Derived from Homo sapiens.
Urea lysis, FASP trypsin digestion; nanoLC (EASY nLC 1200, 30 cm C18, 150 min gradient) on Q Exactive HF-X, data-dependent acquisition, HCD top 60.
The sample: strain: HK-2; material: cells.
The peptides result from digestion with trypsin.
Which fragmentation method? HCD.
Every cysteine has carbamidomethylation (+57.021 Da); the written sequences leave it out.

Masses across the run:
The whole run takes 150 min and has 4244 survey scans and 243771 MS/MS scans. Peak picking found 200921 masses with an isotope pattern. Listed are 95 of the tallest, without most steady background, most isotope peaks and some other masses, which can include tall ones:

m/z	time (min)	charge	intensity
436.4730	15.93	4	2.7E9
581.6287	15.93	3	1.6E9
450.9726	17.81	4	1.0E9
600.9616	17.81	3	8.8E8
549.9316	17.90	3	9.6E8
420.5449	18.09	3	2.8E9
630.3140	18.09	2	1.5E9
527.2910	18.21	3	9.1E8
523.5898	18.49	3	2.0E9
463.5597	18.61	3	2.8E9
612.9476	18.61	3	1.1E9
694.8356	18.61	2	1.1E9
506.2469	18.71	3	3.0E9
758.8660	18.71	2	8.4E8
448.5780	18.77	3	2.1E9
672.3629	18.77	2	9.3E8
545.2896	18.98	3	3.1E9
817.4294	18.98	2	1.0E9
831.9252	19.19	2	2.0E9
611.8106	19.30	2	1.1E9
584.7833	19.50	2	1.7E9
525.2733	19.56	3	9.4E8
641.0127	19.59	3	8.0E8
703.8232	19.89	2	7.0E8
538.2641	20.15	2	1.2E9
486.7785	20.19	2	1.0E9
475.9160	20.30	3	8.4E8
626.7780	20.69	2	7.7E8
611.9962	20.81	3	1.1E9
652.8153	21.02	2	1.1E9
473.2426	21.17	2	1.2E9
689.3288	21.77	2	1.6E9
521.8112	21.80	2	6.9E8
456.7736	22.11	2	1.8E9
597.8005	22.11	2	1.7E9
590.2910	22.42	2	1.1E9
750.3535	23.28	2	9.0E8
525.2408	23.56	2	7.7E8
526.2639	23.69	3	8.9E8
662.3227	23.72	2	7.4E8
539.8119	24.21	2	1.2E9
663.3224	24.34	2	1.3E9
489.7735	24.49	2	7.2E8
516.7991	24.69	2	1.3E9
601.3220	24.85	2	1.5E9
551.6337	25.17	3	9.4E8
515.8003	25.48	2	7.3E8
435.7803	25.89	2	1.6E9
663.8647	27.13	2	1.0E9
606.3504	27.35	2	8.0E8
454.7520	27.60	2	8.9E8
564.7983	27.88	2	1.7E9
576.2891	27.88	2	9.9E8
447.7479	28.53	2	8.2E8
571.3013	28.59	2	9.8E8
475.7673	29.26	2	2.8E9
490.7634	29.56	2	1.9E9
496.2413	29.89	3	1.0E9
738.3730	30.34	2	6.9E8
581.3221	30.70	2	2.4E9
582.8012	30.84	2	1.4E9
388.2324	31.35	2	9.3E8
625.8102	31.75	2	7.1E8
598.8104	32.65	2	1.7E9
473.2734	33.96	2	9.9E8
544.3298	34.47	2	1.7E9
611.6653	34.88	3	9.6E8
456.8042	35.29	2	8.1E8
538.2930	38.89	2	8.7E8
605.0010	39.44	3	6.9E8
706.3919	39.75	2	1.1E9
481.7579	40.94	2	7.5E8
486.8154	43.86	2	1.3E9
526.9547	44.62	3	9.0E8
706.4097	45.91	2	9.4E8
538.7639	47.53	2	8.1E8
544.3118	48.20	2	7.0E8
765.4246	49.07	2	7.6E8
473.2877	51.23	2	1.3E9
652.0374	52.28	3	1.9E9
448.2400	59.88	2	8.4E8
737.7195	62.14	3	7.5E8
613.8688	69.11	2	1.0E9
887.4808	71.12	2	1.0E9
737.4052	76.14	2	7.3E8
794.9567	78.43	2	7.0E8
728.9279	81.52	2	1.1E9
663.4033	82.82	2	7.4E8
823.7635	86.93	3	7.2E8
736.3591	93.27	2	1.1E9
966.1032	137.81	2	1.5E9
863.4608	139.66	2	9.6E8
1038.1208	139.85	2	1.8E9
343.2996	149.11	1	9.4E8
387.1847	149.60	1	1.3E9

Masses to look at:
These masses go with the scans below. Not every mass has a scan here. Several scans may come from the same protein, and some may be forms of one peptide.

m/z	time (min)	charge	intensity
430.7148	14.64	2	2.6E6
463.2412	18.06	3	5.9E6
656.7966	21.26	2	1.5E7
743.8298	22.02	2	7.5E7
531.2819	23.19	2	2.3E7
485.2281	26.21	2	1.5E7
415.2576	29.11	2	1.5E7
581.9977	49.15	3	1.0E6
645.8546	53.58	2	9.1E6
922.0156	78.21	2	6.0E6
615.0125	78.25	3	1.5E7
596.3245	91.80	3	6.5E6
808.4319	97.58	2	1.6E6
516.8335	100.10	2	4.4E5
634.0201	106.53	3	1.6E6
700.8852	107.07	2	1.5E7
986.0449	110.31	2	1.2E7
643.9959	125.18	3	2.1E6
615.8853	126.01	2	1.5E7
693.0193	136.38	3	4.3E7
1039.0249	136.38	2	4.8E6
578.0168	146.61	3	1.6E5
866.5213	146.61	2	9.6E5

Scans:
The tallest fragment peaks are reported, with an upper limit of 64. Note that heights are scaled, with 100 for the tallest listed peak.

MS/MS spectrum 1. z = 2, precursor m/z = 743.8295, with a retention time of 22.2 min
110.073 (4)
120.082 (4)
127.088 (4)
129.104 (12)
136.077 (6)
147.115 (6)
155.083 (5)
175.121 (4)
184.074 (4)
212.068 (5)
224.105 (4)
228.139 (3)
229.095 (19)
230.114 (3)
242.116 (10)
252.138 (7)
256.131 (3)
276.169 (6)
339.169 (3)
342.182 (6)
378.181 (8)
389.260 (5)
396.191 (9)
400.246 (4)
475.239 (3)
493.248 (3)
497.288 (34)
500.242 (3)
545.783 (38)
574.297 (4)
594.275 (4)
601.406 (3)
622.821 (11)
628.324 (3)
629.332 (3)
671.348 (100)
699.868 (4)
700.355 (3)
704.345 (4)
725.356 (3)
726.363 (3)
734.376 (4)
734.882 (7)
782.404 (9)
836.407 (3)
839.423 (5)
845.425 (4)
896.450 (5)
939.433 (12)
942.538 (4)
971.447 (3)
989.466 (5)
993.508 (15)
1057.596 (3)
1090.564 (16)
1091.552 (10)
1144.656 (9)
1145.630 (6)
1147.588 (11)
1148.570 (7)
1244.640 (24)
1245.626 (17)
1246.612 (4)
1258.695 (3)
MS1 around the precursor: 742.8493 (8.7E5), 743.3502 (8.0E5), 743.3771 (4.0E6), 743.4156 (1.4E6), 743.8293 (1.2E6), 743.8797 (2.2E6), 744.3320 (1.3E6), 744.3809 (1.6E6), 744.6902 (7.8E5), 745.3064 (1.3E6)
Peptide: SSVNCPFSSQDMK, probability 60%
From: ATP-dependent RNA helicase A (DHX9, Q08211), if the peptide is right
Assignments:
imm(F) 120.082
y1-H2O 129.104
y1 147.115
b3-H2O 256.131
y8 939.433

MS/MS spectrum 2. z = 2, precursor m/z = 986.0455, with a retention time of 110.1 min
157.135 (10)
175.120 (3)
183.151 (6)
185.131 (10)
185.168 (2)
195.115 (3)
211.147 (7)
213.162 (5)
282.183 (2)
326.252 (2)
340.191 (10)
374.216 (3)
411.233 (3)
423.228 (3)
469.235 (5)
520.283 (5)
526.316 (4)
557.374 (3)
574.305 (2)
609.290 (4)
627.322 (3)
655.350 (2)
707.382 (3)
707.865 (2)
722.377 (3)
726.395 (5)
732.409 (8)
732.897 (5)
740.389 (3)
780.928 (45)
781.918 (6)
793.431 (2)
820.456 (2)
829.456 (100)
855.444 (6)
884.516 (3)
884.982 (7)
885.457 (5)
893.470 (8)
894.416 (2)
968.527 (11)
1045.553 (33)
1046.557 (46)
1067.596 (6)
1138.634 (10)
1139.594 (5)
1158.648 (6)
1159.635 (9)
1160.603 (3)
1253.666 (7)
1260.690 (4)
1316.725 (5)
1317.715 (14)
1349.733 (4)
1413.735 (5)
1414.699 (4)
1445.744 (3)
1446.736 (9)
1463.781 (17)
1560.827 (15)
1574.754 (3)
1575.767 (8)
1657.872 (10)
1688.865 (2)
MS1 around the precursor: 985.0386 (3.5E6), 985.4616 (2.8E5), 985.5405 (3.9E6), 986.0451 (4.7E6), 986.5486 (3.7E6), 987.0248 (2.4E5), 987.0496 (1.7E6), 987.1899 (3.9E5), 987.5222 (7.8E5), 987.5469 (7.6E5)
Peptide: AIEPPPLDAVIEAEHTLR, probability 99%
From: ATP-dependent RNA helicase A (DHX9, Q08211)
Assignments:
a2 157.135
y1 175.120
int. PL-CO 183.151
b2 185.131
int. VI-CO 185.168
int. PP 195.115
int. PL 211.147
int. VI 213.162
int. IEP 340.191
b4 411.233
int. PPLD 423.228
int. PPPLD 520.283
y4 526.316
y11++ 627.322
y5 655.350
y6 726.395
y13++ 732.409
y14++ 780.928
y15-H2O++ 820.456
y15++ 829.456
y7 855.444
y16-H2O++ 884.982
y16-NH3++ 885.457
y8 968.527
y9 1067.596
y10 1138.634
y11 1253.666
b13 1316.725
y12-NH3 1349.733
b14 1445.744
y13-NH3 1446.736
y13 1463.781
y14 1560.827
y15 1657.872

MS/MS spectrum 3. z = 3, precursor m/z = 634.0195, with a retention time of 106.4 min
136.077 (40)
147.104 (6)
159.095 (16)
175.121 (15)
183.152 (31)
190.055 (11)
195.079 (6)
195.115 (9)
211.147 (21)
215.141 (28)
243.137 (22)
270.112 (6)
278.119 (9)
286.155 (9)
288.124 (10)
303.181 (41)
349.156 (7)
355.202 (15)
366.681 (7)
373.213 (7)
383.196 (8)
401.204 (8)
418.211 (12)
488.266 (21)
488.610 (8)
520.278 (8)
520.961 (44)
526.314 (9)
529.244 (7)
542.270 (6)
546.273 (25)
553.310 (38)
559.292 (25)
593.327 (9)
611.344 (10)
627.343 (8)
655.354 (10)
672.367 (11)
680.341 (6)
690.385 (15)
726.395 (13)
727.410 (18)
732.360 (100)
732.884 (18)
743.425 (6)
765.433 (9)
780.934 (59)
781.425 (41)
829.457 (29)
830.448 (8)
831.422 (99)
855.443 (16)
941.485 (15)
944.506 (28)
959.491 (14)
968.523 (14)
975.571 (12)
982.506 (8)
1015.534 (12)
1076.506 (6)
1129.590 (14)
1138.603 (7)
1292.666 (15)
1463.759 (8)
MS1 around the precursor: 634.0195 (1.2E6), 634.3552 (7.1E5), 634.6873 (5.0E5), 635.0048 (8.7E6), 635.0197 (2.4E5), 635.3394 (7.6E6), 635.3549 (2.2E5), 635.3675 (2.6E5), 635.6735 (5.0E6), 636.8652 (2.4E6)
Against scan 2, this peptide measures about 71.04 Da lighter. Recurring here: that scan's y1, y4, y5, y6, y7, y8, y14++ and y15++.
Peptide: IEPPPLDAVIEAEHTLR, probability 99%
From: ATP-dependent RNA helicase A (DHX9, Q08211)
Assignments:
y1 175.121
a2 215.141
b2 243.137
y4 526.314
y15+++ 553.310
y11++ 627.343
y5 655.354
y6 726.395
y14++ 780.934
y15++ 829.457
y7 855.443
y8 968.523
y10 1138.603

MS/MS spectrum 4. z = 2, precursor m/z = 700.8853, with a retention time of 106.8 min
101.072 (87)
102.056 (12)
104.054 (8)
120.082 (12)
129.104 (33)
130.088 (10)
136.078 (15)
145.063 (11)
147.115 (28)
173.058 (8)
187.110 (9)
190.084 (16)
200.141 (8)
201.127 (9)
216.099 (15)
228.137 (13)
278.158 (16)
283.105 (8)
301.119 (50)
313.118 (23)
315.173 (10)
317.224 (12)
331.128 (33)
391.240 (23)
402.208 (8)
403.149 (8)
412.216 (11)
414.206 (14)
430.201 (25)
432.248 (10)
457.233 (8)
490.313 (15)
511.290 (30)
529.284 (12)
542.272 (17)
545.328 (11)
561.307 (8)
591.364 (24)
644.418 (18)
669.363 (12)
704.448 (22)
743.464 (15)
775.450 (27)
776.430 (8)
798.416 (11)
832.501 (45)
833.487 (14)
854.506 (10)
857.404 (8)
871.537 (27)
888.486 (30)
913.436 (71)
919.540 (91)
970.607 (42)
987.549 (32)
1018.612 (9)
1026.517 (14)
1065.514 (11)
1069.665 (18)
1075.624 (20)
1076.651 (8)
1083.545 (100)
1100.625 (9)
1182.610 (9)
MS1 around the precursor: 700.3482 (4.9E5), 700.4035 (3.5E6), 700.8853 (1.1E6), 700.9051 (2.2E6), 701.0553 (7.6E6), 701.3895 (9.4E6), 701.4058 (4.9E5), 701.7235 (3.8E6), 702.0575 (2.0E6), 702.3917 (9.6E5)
Peptide: DGQIVLVDDWIK, probability 99%
From: ATP-dependent RNA helicase A (DHX9, Q08211)
Assignments:
imm(Q) 101.072
y1-H2O 129.104
y1-NH3 130.088
a2 145.063
y1 147.115
b2 173.058
b3-H2O 283.105
b3 301.119
b4 414.206
y4 561.307
y7 888.486
y8 987.549
y9 1100.625

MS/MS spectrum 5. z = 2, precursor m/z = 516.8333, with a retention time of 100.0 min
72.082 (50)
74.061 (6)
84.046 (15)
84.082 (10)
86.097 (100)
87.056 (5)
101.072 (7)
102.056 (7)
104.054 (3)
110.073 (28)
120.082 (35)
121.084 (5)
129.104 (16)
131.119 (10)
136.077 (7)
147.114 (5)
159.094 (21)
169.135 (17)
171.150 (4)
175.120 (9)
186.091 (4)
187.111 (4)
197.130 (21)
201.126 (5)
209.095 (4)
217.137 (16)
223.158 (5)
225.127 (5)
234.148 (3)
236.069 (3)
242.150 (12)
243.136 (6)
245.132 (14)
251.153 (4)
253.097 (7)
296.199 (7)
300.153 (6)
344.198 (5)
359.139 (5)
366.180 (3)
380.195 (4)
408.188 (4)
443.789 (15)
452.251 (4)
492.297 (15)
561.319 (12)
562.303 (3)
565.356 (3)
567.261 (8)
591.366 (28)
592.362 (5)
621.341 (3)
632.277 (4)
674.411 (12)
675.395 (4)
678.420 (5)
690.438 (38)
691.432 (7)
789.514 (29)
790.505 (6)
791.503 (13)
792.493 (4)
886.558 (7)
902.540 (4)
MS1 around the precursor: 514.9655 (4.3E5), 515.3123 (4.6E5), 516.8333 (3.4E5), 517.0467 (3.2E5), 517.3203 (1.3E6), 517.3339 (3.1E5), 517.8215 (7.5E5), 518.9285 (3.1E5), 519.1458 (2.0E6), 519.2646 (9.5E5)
Peptide: LQLLLFASK, probability 75%
From: ATP-dependent RNA helicase A (DHX9, Q08211), if the peptide is right
Assignments:
imm(Q-NH3) 84.046
imm(K-NH3) 84.082
imm(L/I) 86.097
imm(Q) 101.072
imm(F) 120.082
imm(F) M+1 121.084
y1 147.114
b2-NH3 225.127
y2 234.148
b2 242.150
y4 452.251
y6 678.420
y7 791.503
y8-NH3 902.540

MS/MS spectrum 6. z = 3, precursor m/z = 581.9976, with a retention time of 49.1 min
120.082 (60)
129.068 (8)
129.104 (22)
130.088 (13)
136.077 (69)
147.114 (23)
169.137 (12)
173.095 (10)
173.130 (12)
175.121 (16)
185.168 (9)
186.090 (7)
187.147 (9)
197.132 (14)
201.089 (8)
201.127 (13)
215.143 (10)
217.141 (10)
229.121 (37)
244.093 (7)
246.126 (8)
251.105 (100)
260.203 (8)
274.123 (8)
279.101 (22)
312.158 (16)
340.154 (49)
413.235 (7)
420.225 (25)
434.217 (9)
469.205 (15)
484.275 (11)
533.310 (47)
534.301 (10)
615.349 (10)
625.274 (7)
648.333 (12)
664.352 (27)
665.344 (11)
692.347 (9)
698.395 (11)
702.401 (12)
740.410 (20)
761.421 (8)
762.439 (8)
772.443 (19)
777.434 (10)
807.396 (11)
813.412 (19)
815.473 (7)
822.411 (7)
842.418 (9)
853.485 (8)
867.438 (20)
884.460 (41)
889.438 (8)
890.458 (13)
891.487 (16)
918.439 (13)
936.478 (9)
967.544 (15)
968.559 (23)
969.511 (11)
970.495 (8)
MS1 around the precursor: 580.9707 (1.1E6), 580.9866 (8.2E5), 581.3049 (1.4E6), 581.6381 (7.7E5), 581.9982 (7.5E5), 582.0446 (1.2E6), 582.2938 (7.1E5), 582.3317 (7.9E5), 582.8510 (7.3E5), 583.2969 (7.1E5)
Peptide: ISRPSAAGINLMIGSTR, probability 99%
From: ATP-dependent RNA helicase A (DHX9, Q08211)
Assignments:
a2 173.130
y1 175.121
b2 201.127
y4 420.225
b10++ 484.275
y5 533.310
y6 664.352
b8 740.410
y15++ 772.443
y7 777.434
b9 853.485
y8 891.487
b10 967.544

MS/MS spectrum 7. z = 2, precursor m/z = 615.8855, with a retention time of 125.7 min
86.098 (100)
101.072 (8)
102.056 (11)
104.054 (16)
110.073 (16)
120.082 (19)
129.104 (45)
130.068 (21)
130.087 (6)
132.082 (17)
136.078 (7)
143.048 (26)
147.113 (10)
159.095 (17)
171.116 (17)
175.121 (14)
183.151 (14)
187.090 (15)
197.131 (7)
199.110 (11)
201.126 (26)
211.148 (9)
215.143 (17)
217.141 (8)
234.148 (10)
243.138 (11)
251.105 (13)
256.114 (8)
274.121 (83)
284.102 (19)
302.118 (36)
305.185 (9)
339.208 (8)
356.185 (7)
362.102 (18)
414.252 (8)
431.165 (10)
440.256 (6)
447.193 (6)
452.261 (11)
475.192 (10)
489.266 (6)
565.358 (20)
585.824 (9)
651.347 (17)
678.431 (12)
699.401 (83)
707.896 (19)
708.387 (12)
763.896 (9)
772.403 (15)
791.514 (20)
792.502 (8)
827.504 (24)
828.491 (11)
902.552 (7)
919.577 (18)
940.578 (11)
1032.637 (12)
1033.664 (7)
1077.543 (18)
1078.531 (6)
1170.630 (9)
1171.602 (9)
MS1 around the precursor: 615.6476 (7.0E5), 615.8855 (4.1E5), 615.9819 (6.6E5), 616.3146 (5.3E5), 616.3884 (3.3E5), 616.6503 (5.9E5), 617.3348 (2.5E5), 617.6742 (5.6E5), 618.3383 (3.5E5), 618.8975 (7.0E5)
Peptide: TPLQLLLFASK, probability 98%
From: ATP-dependent RNA helicase A (DHX9, Q08211)
Assignments:
imm(L/I) 86.098
imm(Q) 101.072
imm(F) 120.082
y1-H2O 129.104
y1-NH3 130.087
y1 147.113
a2 171.116
b2 199.110
y2 234.148
y3 305.185
int. PLQ 339.208
b4 440.256
y4 452.261
y10++ 565.358
y6 678.431
y7 791.514
y8-NH3 902.552
y8 919.577

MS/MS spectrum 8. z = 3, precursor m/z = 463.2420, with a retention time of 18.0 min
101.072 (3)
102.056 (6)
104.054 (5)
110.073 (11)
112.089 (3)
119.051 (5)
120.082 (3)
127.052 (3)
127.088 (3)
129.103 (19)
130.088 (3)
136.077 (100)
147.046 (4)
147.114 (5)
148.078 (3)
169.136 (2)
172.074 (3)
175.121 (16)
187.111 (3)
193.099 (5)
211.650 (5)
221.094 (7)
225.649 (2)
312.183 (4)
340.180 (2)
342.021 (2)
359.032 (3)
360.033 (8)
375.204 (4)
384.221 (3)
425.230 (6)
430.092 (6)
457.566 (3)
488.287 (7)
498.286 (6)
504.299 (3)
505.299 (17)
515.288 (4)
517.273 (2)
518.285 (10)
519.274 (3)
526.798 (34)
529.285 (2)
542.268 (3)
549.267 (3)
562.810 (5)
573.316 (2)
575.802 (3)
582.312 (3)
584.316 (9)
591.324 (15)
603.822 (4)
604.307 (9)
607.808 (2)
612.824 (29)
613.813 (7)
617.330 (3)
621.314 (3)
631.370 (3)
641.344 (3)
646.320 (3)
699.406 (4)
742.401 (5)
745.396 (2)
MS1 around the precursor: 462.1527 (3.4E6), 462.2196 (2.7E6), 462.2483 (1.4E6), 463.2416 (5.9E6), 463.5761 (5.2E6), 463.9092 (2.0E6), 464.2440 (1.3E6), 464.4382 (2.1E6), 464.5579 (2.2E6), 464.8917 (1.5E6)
Peptide: no peptide assigned

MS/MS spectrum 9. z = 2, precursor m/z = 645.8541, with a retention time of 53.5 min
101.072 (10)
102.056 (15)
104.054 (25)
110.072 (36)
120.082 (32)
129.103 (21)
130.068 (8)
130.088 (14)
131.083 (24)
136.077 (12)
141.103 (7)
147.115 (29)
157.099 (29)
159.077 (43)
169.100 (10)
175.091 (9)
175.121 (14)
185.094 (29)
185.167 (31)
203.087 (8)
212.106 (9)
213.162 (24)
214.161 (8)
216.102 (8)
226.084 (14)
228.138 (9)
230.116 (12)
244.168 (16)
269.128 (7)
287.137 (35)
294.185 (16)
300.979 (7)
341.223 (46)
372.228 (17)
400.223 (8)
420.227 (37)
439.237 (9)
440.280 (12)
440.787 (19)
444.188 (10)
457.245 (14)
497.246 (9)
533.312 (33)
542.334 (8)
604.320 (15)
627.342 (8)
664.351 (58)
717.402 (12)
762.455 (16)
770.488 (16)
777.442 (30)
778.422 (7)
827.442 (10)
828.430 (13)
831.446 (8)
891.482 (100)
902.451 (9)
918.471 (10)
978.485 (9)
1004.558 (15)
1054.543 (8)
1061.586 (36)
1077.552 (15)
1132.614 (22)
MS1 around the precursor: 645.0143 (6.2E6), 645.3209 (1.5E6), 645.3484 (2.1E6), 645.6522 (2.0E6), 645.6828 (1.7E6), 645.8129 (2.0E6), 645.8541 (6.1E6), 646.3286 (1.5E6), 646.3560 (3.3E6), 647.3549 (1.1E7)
Relative to scan 6, this peptide measures about 453.28 Da lighter. The peaks in common include scan 6's y1, y4, y5, y6, y7 and y8. Moved by the same mass: that scan's b8 to 287.137 (b4 here).
Peptide: SAAGINLMIGSTR, probability 99%
From: ATP-dependent RNA helicase A (DHX9, Q08211)
Assignments:
imm(M) 104.054
a2 131.083
b2 159.077
y1 175.121
b3-H2O 212.106
int. IN 228.138
b3 230.116
b4-H2O 269.128
b4 287.137
int. INL 341.223
a5 372.228
b5 400.223
y4 420.227
b6-NH3 497.246
y5 533.312
b7 627.342
y6 664.351
y7 777.442
y8 891.482
y9 1004.558
y10 1061.586
y11 1132.614

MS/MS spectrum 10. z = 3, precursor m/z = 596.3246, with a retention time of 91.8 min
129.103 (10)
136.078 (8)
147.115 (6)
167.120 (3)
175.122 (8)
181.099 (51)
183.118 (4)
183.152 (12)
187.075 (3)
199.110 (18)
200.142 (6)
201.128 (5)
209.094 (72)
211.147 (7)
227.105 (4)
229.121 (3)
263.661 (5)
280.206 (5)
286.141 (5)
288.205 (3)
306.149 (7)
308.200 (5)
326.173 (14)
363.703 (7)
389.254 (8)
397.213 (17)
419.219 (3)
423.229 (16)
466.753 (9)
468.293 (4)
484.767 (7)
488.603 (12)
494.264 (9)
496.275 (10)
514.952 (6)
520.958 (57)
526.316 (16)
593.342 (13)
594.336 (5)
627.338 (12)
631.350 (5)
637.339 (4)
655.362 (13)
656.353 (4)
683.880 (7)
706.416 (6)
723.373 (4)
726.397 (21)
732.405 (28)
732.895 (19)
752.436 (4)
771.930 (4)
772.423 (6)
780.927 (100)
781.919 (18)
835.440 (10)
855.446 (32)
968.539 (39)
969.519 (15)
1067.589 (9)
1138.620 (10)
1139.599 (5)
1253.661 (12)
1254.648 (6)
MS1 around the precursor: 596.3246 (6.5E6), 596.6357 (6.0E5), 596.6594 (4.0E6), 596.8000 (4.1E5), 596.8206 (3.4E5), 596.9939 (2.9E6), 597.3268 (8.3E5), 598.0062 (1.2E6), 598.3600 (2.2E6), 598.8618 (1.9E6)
Against scan 3, the neutral mass is about 113.08 Da lighter. The peaks in common include that scan's y4, y5, y6, y7, y8, y10, y11++ and y14++.
Peptide: EPPPLDAVIEAEHTLR, probability 99%
From: ATP-dependent RNA helicase A (DHX9, Q08211)
Assignments:
y1 175.122
int. PL-CO 183.152
int. DA 187.075
a2 199.110
int. LD-CO 201.128
b2-H2O 209.094
int. PL 211.147
b2 227.105
int. LD 229.121
y4++ 263.661
int. DAV 286.141
y2 288.205
b3-H2O 306.149
int. PPL 308.200
int. PLD 326.173
y6++ 363.703
y3 389.254
int. PLDA 397.213
y7-H2O++ 419.219
int. PPLD 423.229
y8++ 484.767
y13+++ 488.603
int. PPLDA 494.264
y14+++ 520.958
y4 526.316
y11++ 627.338
y5-H2O 637.339
y5 655.362
y12++ 683.880
y6 726.397
y13++ 732.405
y14-H2O++ 771.930
y14-NH3++ 772.423
y14++ 780.927
y7 855.446
y8 968.539
y9 1067.589
y10 1138.620
y11 1253.661

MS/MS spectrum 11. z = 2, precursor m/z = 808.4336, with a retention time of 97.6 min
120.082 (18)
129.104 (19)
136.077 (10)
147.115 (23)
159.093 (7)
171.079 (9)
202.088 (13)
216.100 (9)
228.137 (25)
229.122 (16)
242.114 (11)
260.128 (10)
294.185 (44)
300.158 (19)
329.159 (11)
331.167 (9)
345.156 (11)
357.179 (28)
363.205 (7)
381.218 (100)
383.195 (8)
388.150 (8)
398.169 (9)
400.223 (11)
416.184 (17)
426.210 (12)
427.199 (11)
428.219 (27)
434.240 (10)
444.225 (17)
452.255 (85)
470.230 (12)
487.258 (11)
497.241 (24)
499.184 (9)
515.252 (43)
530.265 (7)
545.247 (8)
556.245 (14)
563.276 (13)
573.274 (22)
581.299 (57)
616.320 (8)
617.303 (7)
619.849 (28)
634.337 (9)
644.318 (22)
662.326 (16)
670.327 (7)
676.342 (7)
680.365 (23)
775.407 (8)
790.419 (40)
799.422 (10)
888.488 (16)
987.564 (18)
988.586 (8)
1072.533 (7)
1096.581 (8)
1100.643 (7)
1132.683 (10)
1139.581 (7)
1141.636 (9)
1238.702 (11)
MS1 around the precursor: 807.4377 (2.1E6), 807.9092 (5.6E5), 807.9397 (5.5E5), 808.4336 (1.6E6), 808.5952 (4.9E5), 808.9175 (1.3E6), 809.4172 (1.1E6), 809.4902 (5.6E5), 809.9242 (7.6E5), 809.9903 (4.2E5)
Relative to scan 4, this peptide measures about 215.10 Da heavier. Shared peaks include scan 4's y1, y7, y8 and y9. Moved by the same mass: that scan's b2 to 388.150 (b4 here).
Peptide: QSDGQIVLVDDWIK, probability 90%
From: ATP-dependent RNA helicase A (DHX9, Q08211)
Assignments:
y1-H2O 129.104
y1 147.115
imm(W) 159.093
b2 216.100
b4 388.150
b5-NH3 499.184
y5 676.342
y6 775.407
parent-H2O++ 799.422
y7 888.488
y8 987.564
y9 1100.643

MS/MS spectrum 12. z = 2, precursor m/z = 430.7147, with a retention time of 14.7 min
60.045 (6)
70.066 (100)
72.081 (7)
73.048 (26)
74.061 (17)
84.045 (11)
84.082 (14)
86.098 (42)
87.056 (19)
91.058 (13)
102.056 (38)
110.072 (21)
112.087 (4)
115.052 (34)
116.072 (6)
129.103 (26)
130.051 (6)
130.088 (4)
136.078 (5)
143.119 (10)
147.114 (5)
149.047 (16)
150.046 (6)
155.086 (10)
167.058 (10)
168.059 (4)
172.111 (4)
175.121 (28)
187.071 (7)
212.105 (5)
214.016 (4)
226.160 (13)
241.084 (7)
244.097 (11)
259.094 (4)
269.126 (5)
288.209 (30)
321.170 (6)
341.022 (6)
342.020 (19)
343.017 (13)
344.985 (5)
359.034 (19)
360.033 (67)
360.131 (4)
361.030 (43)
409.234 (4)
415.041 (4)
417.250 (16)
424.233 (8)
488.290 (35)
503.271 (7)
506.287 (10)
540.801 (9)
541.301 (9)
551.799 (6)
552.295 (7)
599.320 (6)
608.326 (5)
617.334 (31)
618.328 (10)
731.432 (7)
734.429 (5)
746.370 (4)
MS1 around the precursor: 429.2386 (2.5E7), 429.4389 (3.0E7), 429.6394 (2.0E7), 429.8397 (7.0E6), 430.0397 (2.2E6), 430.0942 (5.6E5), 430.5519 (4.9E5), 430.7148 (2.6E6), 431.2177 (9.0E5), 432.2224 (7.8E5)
Peptide: GGEEAEIR, probability 99%
From: ATP-dependent RNA helicase A (DHX9, Q08211)
Assignments:
imm(E-H2O) 84.045
imm(L/I) 86.098
a2 87.056
imm(E) 102.056
imm(R-NH3) 112.087
b2 115.052
y1 175.121
b3 244.097
y2 288.209
y3 417.250
y4 488.290
y5-H2O 599.320
y5 617.334
y6 746.370

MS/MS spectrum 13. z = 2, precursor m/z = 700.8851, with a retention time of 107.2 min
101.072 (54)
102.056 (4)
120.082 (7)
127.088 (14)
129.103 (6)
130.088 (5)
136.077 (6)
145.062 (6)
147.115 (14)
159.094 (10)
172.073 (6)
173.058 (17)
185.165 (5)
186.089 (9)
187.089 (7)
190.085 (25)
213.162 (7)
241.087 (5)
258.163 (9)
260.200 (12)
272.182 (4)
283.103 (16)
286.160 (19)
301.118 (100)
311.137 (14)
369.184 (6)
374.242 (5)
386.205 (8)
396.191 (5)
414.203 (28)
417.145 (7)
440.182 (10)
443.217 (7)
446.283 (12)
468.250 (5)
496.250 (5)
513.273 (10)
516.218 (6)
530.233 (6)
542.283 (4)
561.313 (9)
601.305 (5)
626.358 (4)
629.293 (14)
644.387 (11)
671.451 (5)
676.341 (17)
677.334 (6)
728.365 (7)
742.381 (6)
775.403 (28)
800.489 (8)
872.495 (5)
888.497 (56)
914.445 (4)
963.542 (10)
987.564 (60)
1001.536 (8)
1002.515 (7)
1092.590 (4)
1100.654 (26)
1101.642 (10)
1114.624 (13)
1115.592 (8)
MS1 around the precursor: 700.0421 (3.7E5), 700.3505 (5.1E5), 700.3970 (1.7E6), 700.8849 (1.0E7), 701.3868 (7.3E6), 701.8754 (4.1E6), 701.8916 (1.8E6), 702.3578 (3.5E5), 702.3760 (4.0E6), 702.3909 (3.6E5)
The same precursor as scan 4 and at about the same time. The peaks in common include scan 4's b2, b3, b4, y1, y4, y7 and y8.
Peptide: DGQIVLVDDWIK, probability 99%
From: ATP-dependent RNA helicase A (DHX9, Q08211)
Assignments:
imm(Q) 101.072
y1-H2O 129.103
y1-NH3 130.088
a2 145.062
y1 147.115
imm(W) 159.094
b2 173.058
int. IV-CO 185.165
int. GQ 186.089
int. IV 213.162
y2 260.200
b3-H2O 283.103
b3 301.118
b4-H2O 396.191
b4 414.203
int. DDW 417.145
int. LVDD 443.217
y3 446.283
b5-NH3 496.250
b5 513.273
int. VDDW 516.218
int. DDWI 530.233
y4 561.313
b6 626.358
y5 676.341
y6 775.403
y7 888.497
y8 987.564
y9 1100.654

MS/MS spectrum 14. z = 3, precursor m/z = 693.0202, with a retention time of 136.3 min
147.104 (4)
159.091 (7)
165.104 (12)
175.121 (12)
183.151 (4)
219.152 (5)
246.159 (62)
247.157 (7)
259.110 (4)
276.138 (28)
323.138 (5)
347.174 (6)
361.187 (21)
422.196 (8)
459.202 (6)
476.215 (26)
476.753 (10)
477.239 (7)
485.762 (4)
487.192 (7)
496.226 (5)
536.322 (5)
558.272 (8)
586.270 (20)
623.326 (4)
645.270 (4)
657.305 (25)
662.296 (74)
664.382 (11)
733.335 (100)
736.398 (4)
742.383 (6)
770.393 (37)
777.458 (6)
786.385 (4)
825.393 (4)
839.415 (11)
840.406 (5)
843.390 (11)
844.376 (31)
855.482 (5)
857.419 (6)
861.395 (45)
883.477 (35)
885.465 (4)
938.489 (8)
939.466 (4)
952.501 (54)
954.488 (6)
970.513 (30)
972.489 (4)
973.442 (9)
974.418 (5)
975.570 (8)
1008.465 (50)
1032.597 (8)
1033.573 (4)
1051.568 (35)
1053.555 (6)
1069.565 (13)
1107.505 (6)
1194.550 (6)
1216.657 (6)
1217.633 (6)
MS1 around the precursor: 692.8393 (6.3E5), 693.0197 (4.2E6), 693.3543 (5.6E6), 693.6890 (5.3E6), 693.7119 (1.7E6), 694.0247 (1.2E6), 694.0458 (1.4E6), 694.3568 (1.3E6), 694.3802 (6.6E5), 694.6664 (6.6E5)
Peptide: FSDHVALLSVFQAWDDAR, probability 99%
From: ATP-dependent RNA helicase A (DHX9, Q08211)
Assignments:
imm(W) 159.091
y1 175.121
y2 246.159
int. FQ 276.138
y5-NH3++ 323.138
int. FQA 347.174
y3 361.187
y7-H2O++ 422.196
y4 476.215
b9-H2O++ 476.753
b9++ 485.762
y8-NH3++ 496.226
a5 558.272
b5 586.270
y5-NH3 645.270
b6 657.305
y5 662.296
y6 733.335
b7 770.393
y7-H2O 843.390
y7-NH3 844.376
a8 855.482
y7 861.395
b8 883.477
b9-H2O 952.501
b9 970.513
y8 1008.465
b10-H2O 1051.568
b11 1216.657
Further peaks fit a co-eluting peptide: LPPFETFSQGPTLQFTLR, 3+, precursor 693.71. Ions: y4 536.322, y5 664.382, y8 975.570, y9 1032.597

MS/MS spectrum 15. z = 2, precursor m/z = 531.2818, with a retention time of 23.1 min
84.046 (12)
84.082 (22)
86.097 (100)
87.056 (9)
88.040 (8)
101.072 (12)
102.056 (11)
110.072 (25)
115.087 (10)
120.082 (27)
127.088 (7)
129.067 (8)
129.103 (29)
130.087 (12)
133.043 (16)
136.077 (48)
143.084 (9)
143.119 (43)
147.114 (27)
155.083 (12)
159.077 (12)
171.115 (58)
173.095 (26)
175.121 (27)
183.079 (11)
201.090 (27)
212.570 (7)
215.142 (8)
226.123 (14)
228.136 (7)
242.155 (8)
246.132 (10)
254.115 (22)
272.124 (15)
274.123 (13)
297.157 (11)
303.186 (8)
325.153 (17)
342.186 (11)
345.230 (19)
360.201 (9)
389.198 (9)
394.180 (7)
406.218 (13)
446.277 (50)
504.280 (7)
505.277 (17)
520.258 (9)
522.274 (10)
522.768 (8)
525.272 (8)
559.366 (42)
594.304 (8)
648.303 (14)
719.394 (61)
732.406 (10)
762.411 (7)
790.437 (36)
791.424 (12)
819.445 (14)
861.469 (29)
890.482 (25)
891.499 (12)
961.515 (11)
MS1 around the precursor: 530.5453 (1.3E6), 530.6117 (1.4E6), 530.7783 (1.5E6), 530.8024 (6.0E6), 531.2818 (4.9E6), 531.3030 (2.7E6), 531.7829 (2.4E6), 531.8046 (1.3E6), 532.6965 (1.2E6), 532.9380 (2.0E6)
Peptide: EAAACITGLR, probability 99%
From: ATP-dependent RNA helicase A (DHX9, Q08211)
Assignments:
imm(E-H2O) 84.046
imm(L/I) 86.097
a1 102.056
int. AA-CO 115.087
imm(C(cam)) 133.043
int. AA 143.084
int. GL-CO 143.119
int. TG 159.077
int. GL 171.115
a2 173.095
y1 175.121
b2-H2O 183.079
b2 201.090
int. IT 215.142
int. CI-CO 246.132
b3-H2O 254.115
b3 272.124
int. CI 274.123
b4-H2O 325.153
y3 345.230
y6++ 360.201
y4 446.277
parent-H2O++ 522.274
parent-NH3++ 522.768
y5 559.366
y6 719.394
y7 790.437
y8 861.469

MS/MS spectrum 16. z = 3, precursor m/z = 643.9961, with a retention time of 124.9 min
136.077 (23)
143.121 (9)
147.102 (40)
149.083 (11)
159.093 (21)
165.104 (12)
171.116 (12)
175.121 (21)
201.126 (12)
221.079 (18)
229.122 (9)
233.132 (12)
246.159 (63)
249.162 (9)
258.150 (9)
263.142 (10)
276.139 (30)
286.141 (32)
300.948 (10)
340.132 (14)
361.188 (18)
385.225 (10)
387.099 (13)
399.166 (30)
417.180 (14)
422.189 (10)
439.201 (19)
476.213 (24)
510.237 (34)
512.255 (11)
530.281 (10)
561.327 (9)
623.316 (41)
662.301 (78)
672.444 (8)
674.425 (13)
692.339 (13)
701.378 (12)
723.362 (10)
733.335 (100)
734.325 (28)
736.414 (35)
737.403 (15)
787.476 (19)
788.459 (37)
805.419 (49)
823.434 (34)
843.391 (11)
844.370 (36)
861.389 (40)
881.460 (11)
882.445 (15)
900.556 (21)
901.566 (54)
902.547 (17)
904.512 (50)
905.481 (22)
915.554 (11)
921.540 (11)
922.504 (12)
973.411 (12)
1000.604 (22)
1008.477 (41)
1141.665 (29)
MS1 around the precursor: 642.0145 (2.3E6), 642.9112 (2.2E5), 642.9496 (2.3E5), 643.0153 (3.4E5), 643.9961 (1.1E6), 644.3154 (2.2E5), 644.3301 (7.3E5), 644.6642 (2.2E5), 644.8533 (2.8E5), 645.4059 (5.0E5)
Relative to scan 14, this peptide measures about 147.07 Da lighter. Recurring here: that scan's y1, y2, y3, y4, y5, y6, y7 and y8. Moved by the same mass: scan 14's b5 to 439.201 (b4 here), b6 to 510.237 (b5 here), b7 to 623.316 (b6 here), b8 to 736.414 (b7 here), b9 to 823.434 (b8 here).
Peptide: SDHVALLSVFQAWDDAR, probability 99%
From: ATP-dependent RNA helicase A (DHX9, Q08211)
Assignments:
int. VA-CO 143.121
imm(W) 159.093
int. VA 171.116
y1 175.121
int. LS 201.126
y2 246.159
int. FQ 276.139
b3 340.132
y3 361.188
y7-H2O++ 422.189
b4 439.201
y4 476.213
b5 510.237
b6 623.316
y5 662.301
y6 733.335
b7 736.414
b8-H2O 805.419
b8 823.434
y7-H2O 843.391
y7-NH3 844.370
y7 861.389
b9-H2O 904.512
b9 922.504
y8 1008.477

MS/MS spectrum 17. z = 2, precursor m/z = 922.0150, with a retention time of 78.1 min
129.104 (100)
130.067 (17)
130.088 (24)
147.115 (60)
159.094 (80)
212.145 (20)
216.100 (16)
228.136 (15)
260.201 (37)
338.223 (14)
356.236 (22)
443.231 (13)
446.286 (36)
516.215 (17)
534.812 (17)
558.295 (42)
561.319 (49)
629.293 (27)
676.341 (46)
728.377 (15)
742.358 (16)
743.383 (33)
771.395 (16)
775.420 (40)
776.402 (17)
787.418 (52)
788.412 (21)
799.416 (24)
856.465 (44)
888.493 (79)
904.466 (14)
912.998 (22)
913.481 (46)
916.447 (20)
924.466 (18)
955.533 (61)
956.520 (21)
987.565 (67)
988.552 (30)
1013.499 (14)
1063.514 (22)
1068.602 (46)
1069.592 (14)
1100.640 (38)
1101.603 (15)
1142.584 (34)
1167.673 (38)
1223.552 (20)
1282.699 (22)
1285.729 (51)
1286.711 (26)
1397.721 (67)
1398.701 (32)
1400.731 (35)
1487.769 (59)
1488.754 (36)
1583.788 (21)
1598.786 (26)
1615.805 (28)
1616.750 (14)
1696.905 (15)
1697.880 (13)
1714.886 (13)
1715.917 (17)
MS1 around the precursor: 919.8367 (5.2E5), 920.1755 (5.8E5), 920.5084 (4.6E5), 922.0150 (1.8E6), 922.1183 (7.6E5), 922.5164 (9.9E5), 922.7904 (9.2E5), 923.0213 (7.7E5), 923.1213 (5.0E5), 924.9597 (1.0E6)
Against scan 11, the neutral mass is about 227.16 Da heavier. Recurring here: scan 11's y1, y5, y6, y7, y8 and y9.
Peptide: KVQSDGQIVLVDDWIK, probability 99%
From: ATP-dependent RNA helicase A (DHX9, Q08211)
Assignments:
y1-H2O 129.104
y1-NH3 130.088
y1 147.115
imm(W) 159.094
int. QS 216.100
int. VQ 228.136
y2 260.201
b3-H2O 338.223
b3 356.236
y3 446.286
int. VDDW 516.215
b10++ 534.812
b5 558.295
y4 561.319
y5 676.341
b7 743.383
y6 775.420
y14-H2O++ 799.416
b8 856.465
y7 888.493
parent-H2O++ 912.998
parent-NH3++ 913.481
b9 955.533
y8 987.565
b10 1068.602
y9 1100.640
b11 1167.673
b12 1282.699
y11 1285.729
b13 1397.721
y12 1400.731
y13 1487.769
b14 1583.788
y14-NH3 1598.786
y14 1615.805
b15 1696.905
y15-NH3 1697.880
y15 1714.886

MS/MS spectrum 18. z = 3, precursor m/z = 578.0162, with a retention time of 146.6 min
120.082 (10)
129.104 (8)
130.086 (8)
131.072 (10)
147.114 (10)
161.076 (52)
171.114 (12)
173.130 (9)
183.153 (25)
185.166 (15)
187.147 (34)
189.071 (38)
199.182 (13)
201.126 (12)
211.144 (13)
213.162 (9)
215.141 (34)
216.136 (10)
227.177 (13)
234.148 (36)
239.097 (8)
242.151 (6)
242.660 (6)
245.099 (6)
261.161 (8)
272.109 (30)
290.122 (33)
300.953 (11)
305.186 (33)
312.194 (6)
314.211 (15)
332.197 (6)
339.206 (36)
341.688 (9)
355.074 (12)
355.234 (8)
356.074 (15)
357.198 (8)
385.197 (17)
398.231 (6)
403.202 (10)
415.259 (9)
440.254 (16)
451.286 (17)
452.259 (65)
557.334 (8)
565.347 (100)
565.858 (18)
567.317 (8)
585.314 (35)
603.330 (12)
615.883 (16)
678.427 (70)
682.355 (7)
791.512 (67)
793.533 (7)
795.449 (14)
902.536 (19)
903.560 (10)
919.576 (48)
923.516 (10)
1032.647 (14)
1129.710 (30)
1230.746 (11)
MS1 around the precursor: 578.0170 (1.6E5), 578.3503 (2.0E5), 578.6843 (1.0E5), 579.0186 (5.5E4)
Against scan 7, this peptide measures about 501.27 Da heavier. Shared peaks include scan 7's y1, y2, y3, y4, y6, y7, y8 and y10++.
Peptide: GMTLVTPLQLLLFASK, probability 99%
From: ATP-dependent RNA helicase A (DHX9, Q08211)
Assignments:
imm(F) 120.082
y1-H2O 129.104
y1-NH3 130.086
y1 147.114
a2 161.076
int. VT-CO 173.130
int. PL-CO 183.153
int. LV-CO 185.166
int. TL-CO 187.147
b2 189.071
int. LL-CO 199.182
int. VT 201.126
int. PL 211.144
int. LV 213.162
int. TL 215.141
y2-H2O 216.136
int. LL 227.177
y2 234.148
int. LQ 242.151
int. LF 261.161
b3-H2O 272.109
b3 290.122
y3 305.186
int. TPL 312.194
int. TLV 314.211
int. PLQ 339.206
b4-H2O 385.197
b4 403.202
int. TLVT 415.259
int. TPLQ 440.254
y8-H2O++ 451.286
y4 452.259
y10++ 565.347
b6-H2O 585.314
b6 603.330
y11++ 615.883
y6 678.427
b7-H2O 682.355
y7 791.512
b8-H2O 795.449
y8-NH3 902.536
y8 919.576
b9-H2O 923.516
y9 1032.647
y10 1129.710
y11 1230.746

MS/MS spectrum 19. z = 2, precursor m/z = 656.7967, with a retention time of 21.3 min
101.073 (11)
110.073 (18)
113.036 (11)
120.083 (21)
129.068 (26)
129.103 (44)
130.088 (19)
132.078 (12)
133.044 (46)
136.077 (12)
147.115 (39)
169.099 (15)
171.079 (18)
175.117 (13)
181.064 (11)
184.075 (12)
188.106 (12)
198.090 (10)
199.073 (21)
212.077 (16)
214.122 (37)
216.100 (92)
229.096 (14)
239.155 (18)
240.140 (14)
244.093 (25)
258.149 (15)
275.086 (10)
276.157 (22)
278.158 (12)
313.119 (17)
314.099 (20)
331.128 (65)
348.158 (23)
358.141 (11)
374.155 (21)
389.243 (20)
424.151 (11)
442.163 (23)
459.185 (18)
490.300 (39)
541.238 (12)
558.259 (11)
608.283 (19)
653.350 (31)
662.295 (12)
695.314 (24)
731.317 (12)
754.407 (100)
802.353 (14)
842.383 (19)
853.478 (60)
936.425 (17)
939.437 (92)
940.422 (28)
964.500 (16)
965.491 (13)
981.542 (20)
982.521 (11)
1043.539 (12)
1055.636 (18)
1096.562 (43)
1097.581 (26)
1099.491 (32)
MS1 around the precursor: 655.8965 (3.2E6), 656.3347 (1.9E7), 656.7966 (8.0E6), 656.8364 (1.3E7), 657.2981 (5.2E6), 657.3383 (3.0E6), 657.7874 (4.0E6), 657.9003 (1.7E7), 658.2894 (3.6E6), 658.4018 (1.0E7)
Peptide: VNCPFSSQDMK, probability 99%
From: ATP-dependent RNA helicase A (DHX9, Q08211)
Assignments:
imm(Q) 101.073
imm(F) 120.083
y1-H2O 129.103
y1-NH3 130.088
imm(C(cam)) 133.044
y1 147.115
b2 214.122
y2 278.158
int. SQD-H2O 313.119
int. SQD 331.128
y6++ 348.158
b3 374.155
y9-H2O++ 541.238
y5 608.283
y6 695.314
y7 842.383
y8 939.437

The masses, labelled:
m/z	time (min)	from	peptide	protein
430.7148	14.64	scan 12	GGEEAEIR	DHX9
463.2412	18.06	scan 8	unknown	-
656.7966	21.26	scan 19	VNCPFSSQDMK	DHX9
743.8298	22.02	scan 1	SSVNCPFSSQDMK (uncertain)	DHX9, if the peptide is right
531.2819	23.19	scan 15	EAAACITGLR	DHX9
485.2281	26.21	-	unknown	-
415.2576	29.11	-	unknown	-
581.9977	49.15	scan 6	ISRPSAAGINLMIGSTR	DHX9
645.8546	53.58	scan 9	SAAGINLMIGSTR	DHX9
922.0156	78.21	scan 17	KVQSDGQIVLVDDWIK	DHX9
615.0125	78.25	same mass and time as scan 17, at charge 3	KVQSDGQIVLVDDWIK	DHX9
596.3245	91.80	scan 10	EPPPLDAVIEAEHTLR	DHX9
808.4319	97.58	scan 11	QSDGQIVLVDDWIK	DHX9
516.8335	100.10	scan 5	LQLLLFASK (uncertain)	DHX9, if the peptide is right
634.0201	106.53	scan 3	IEPPPLDAVIEAEHTLR	DHX9
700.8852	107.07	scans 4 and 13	DGQIVLVDDWIK	DHX9
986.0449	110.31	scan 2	AIEPPPLDAVIEAEHTLR	DHX9
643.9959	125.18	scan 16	SDHVALLSVFQAWDDAR	DHX9
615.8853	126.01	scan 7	TPLQLLLFASK	DHX9
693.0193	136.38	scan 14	FSDHVALLSVFQAWDDAR	DHX9
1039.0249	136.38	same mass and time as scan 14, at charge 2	FSDHVALLSVFQAWDDAR	DHX9
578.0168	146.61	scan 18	GMTLVTPLQLLLFASK	DHX9
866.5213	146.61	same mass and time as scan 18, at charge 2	GMTLVTPLQLLLFASK	DHX9

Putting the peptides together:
- Scans 2, 3, 4, 6, 7, 9, 10, 11, 12, 13, 14, 15, 16, 17, 18 and 19: 15 peptides of ATP-dependent RNA helicase A (DHX9, Q08211). These scans cover residues 820-837, 912-929, 931-938, 1027-1037, 1058-1089, 1095-1104 and 1138-1154 of its 1270 residues. Scans 1 and 5 may belong here too.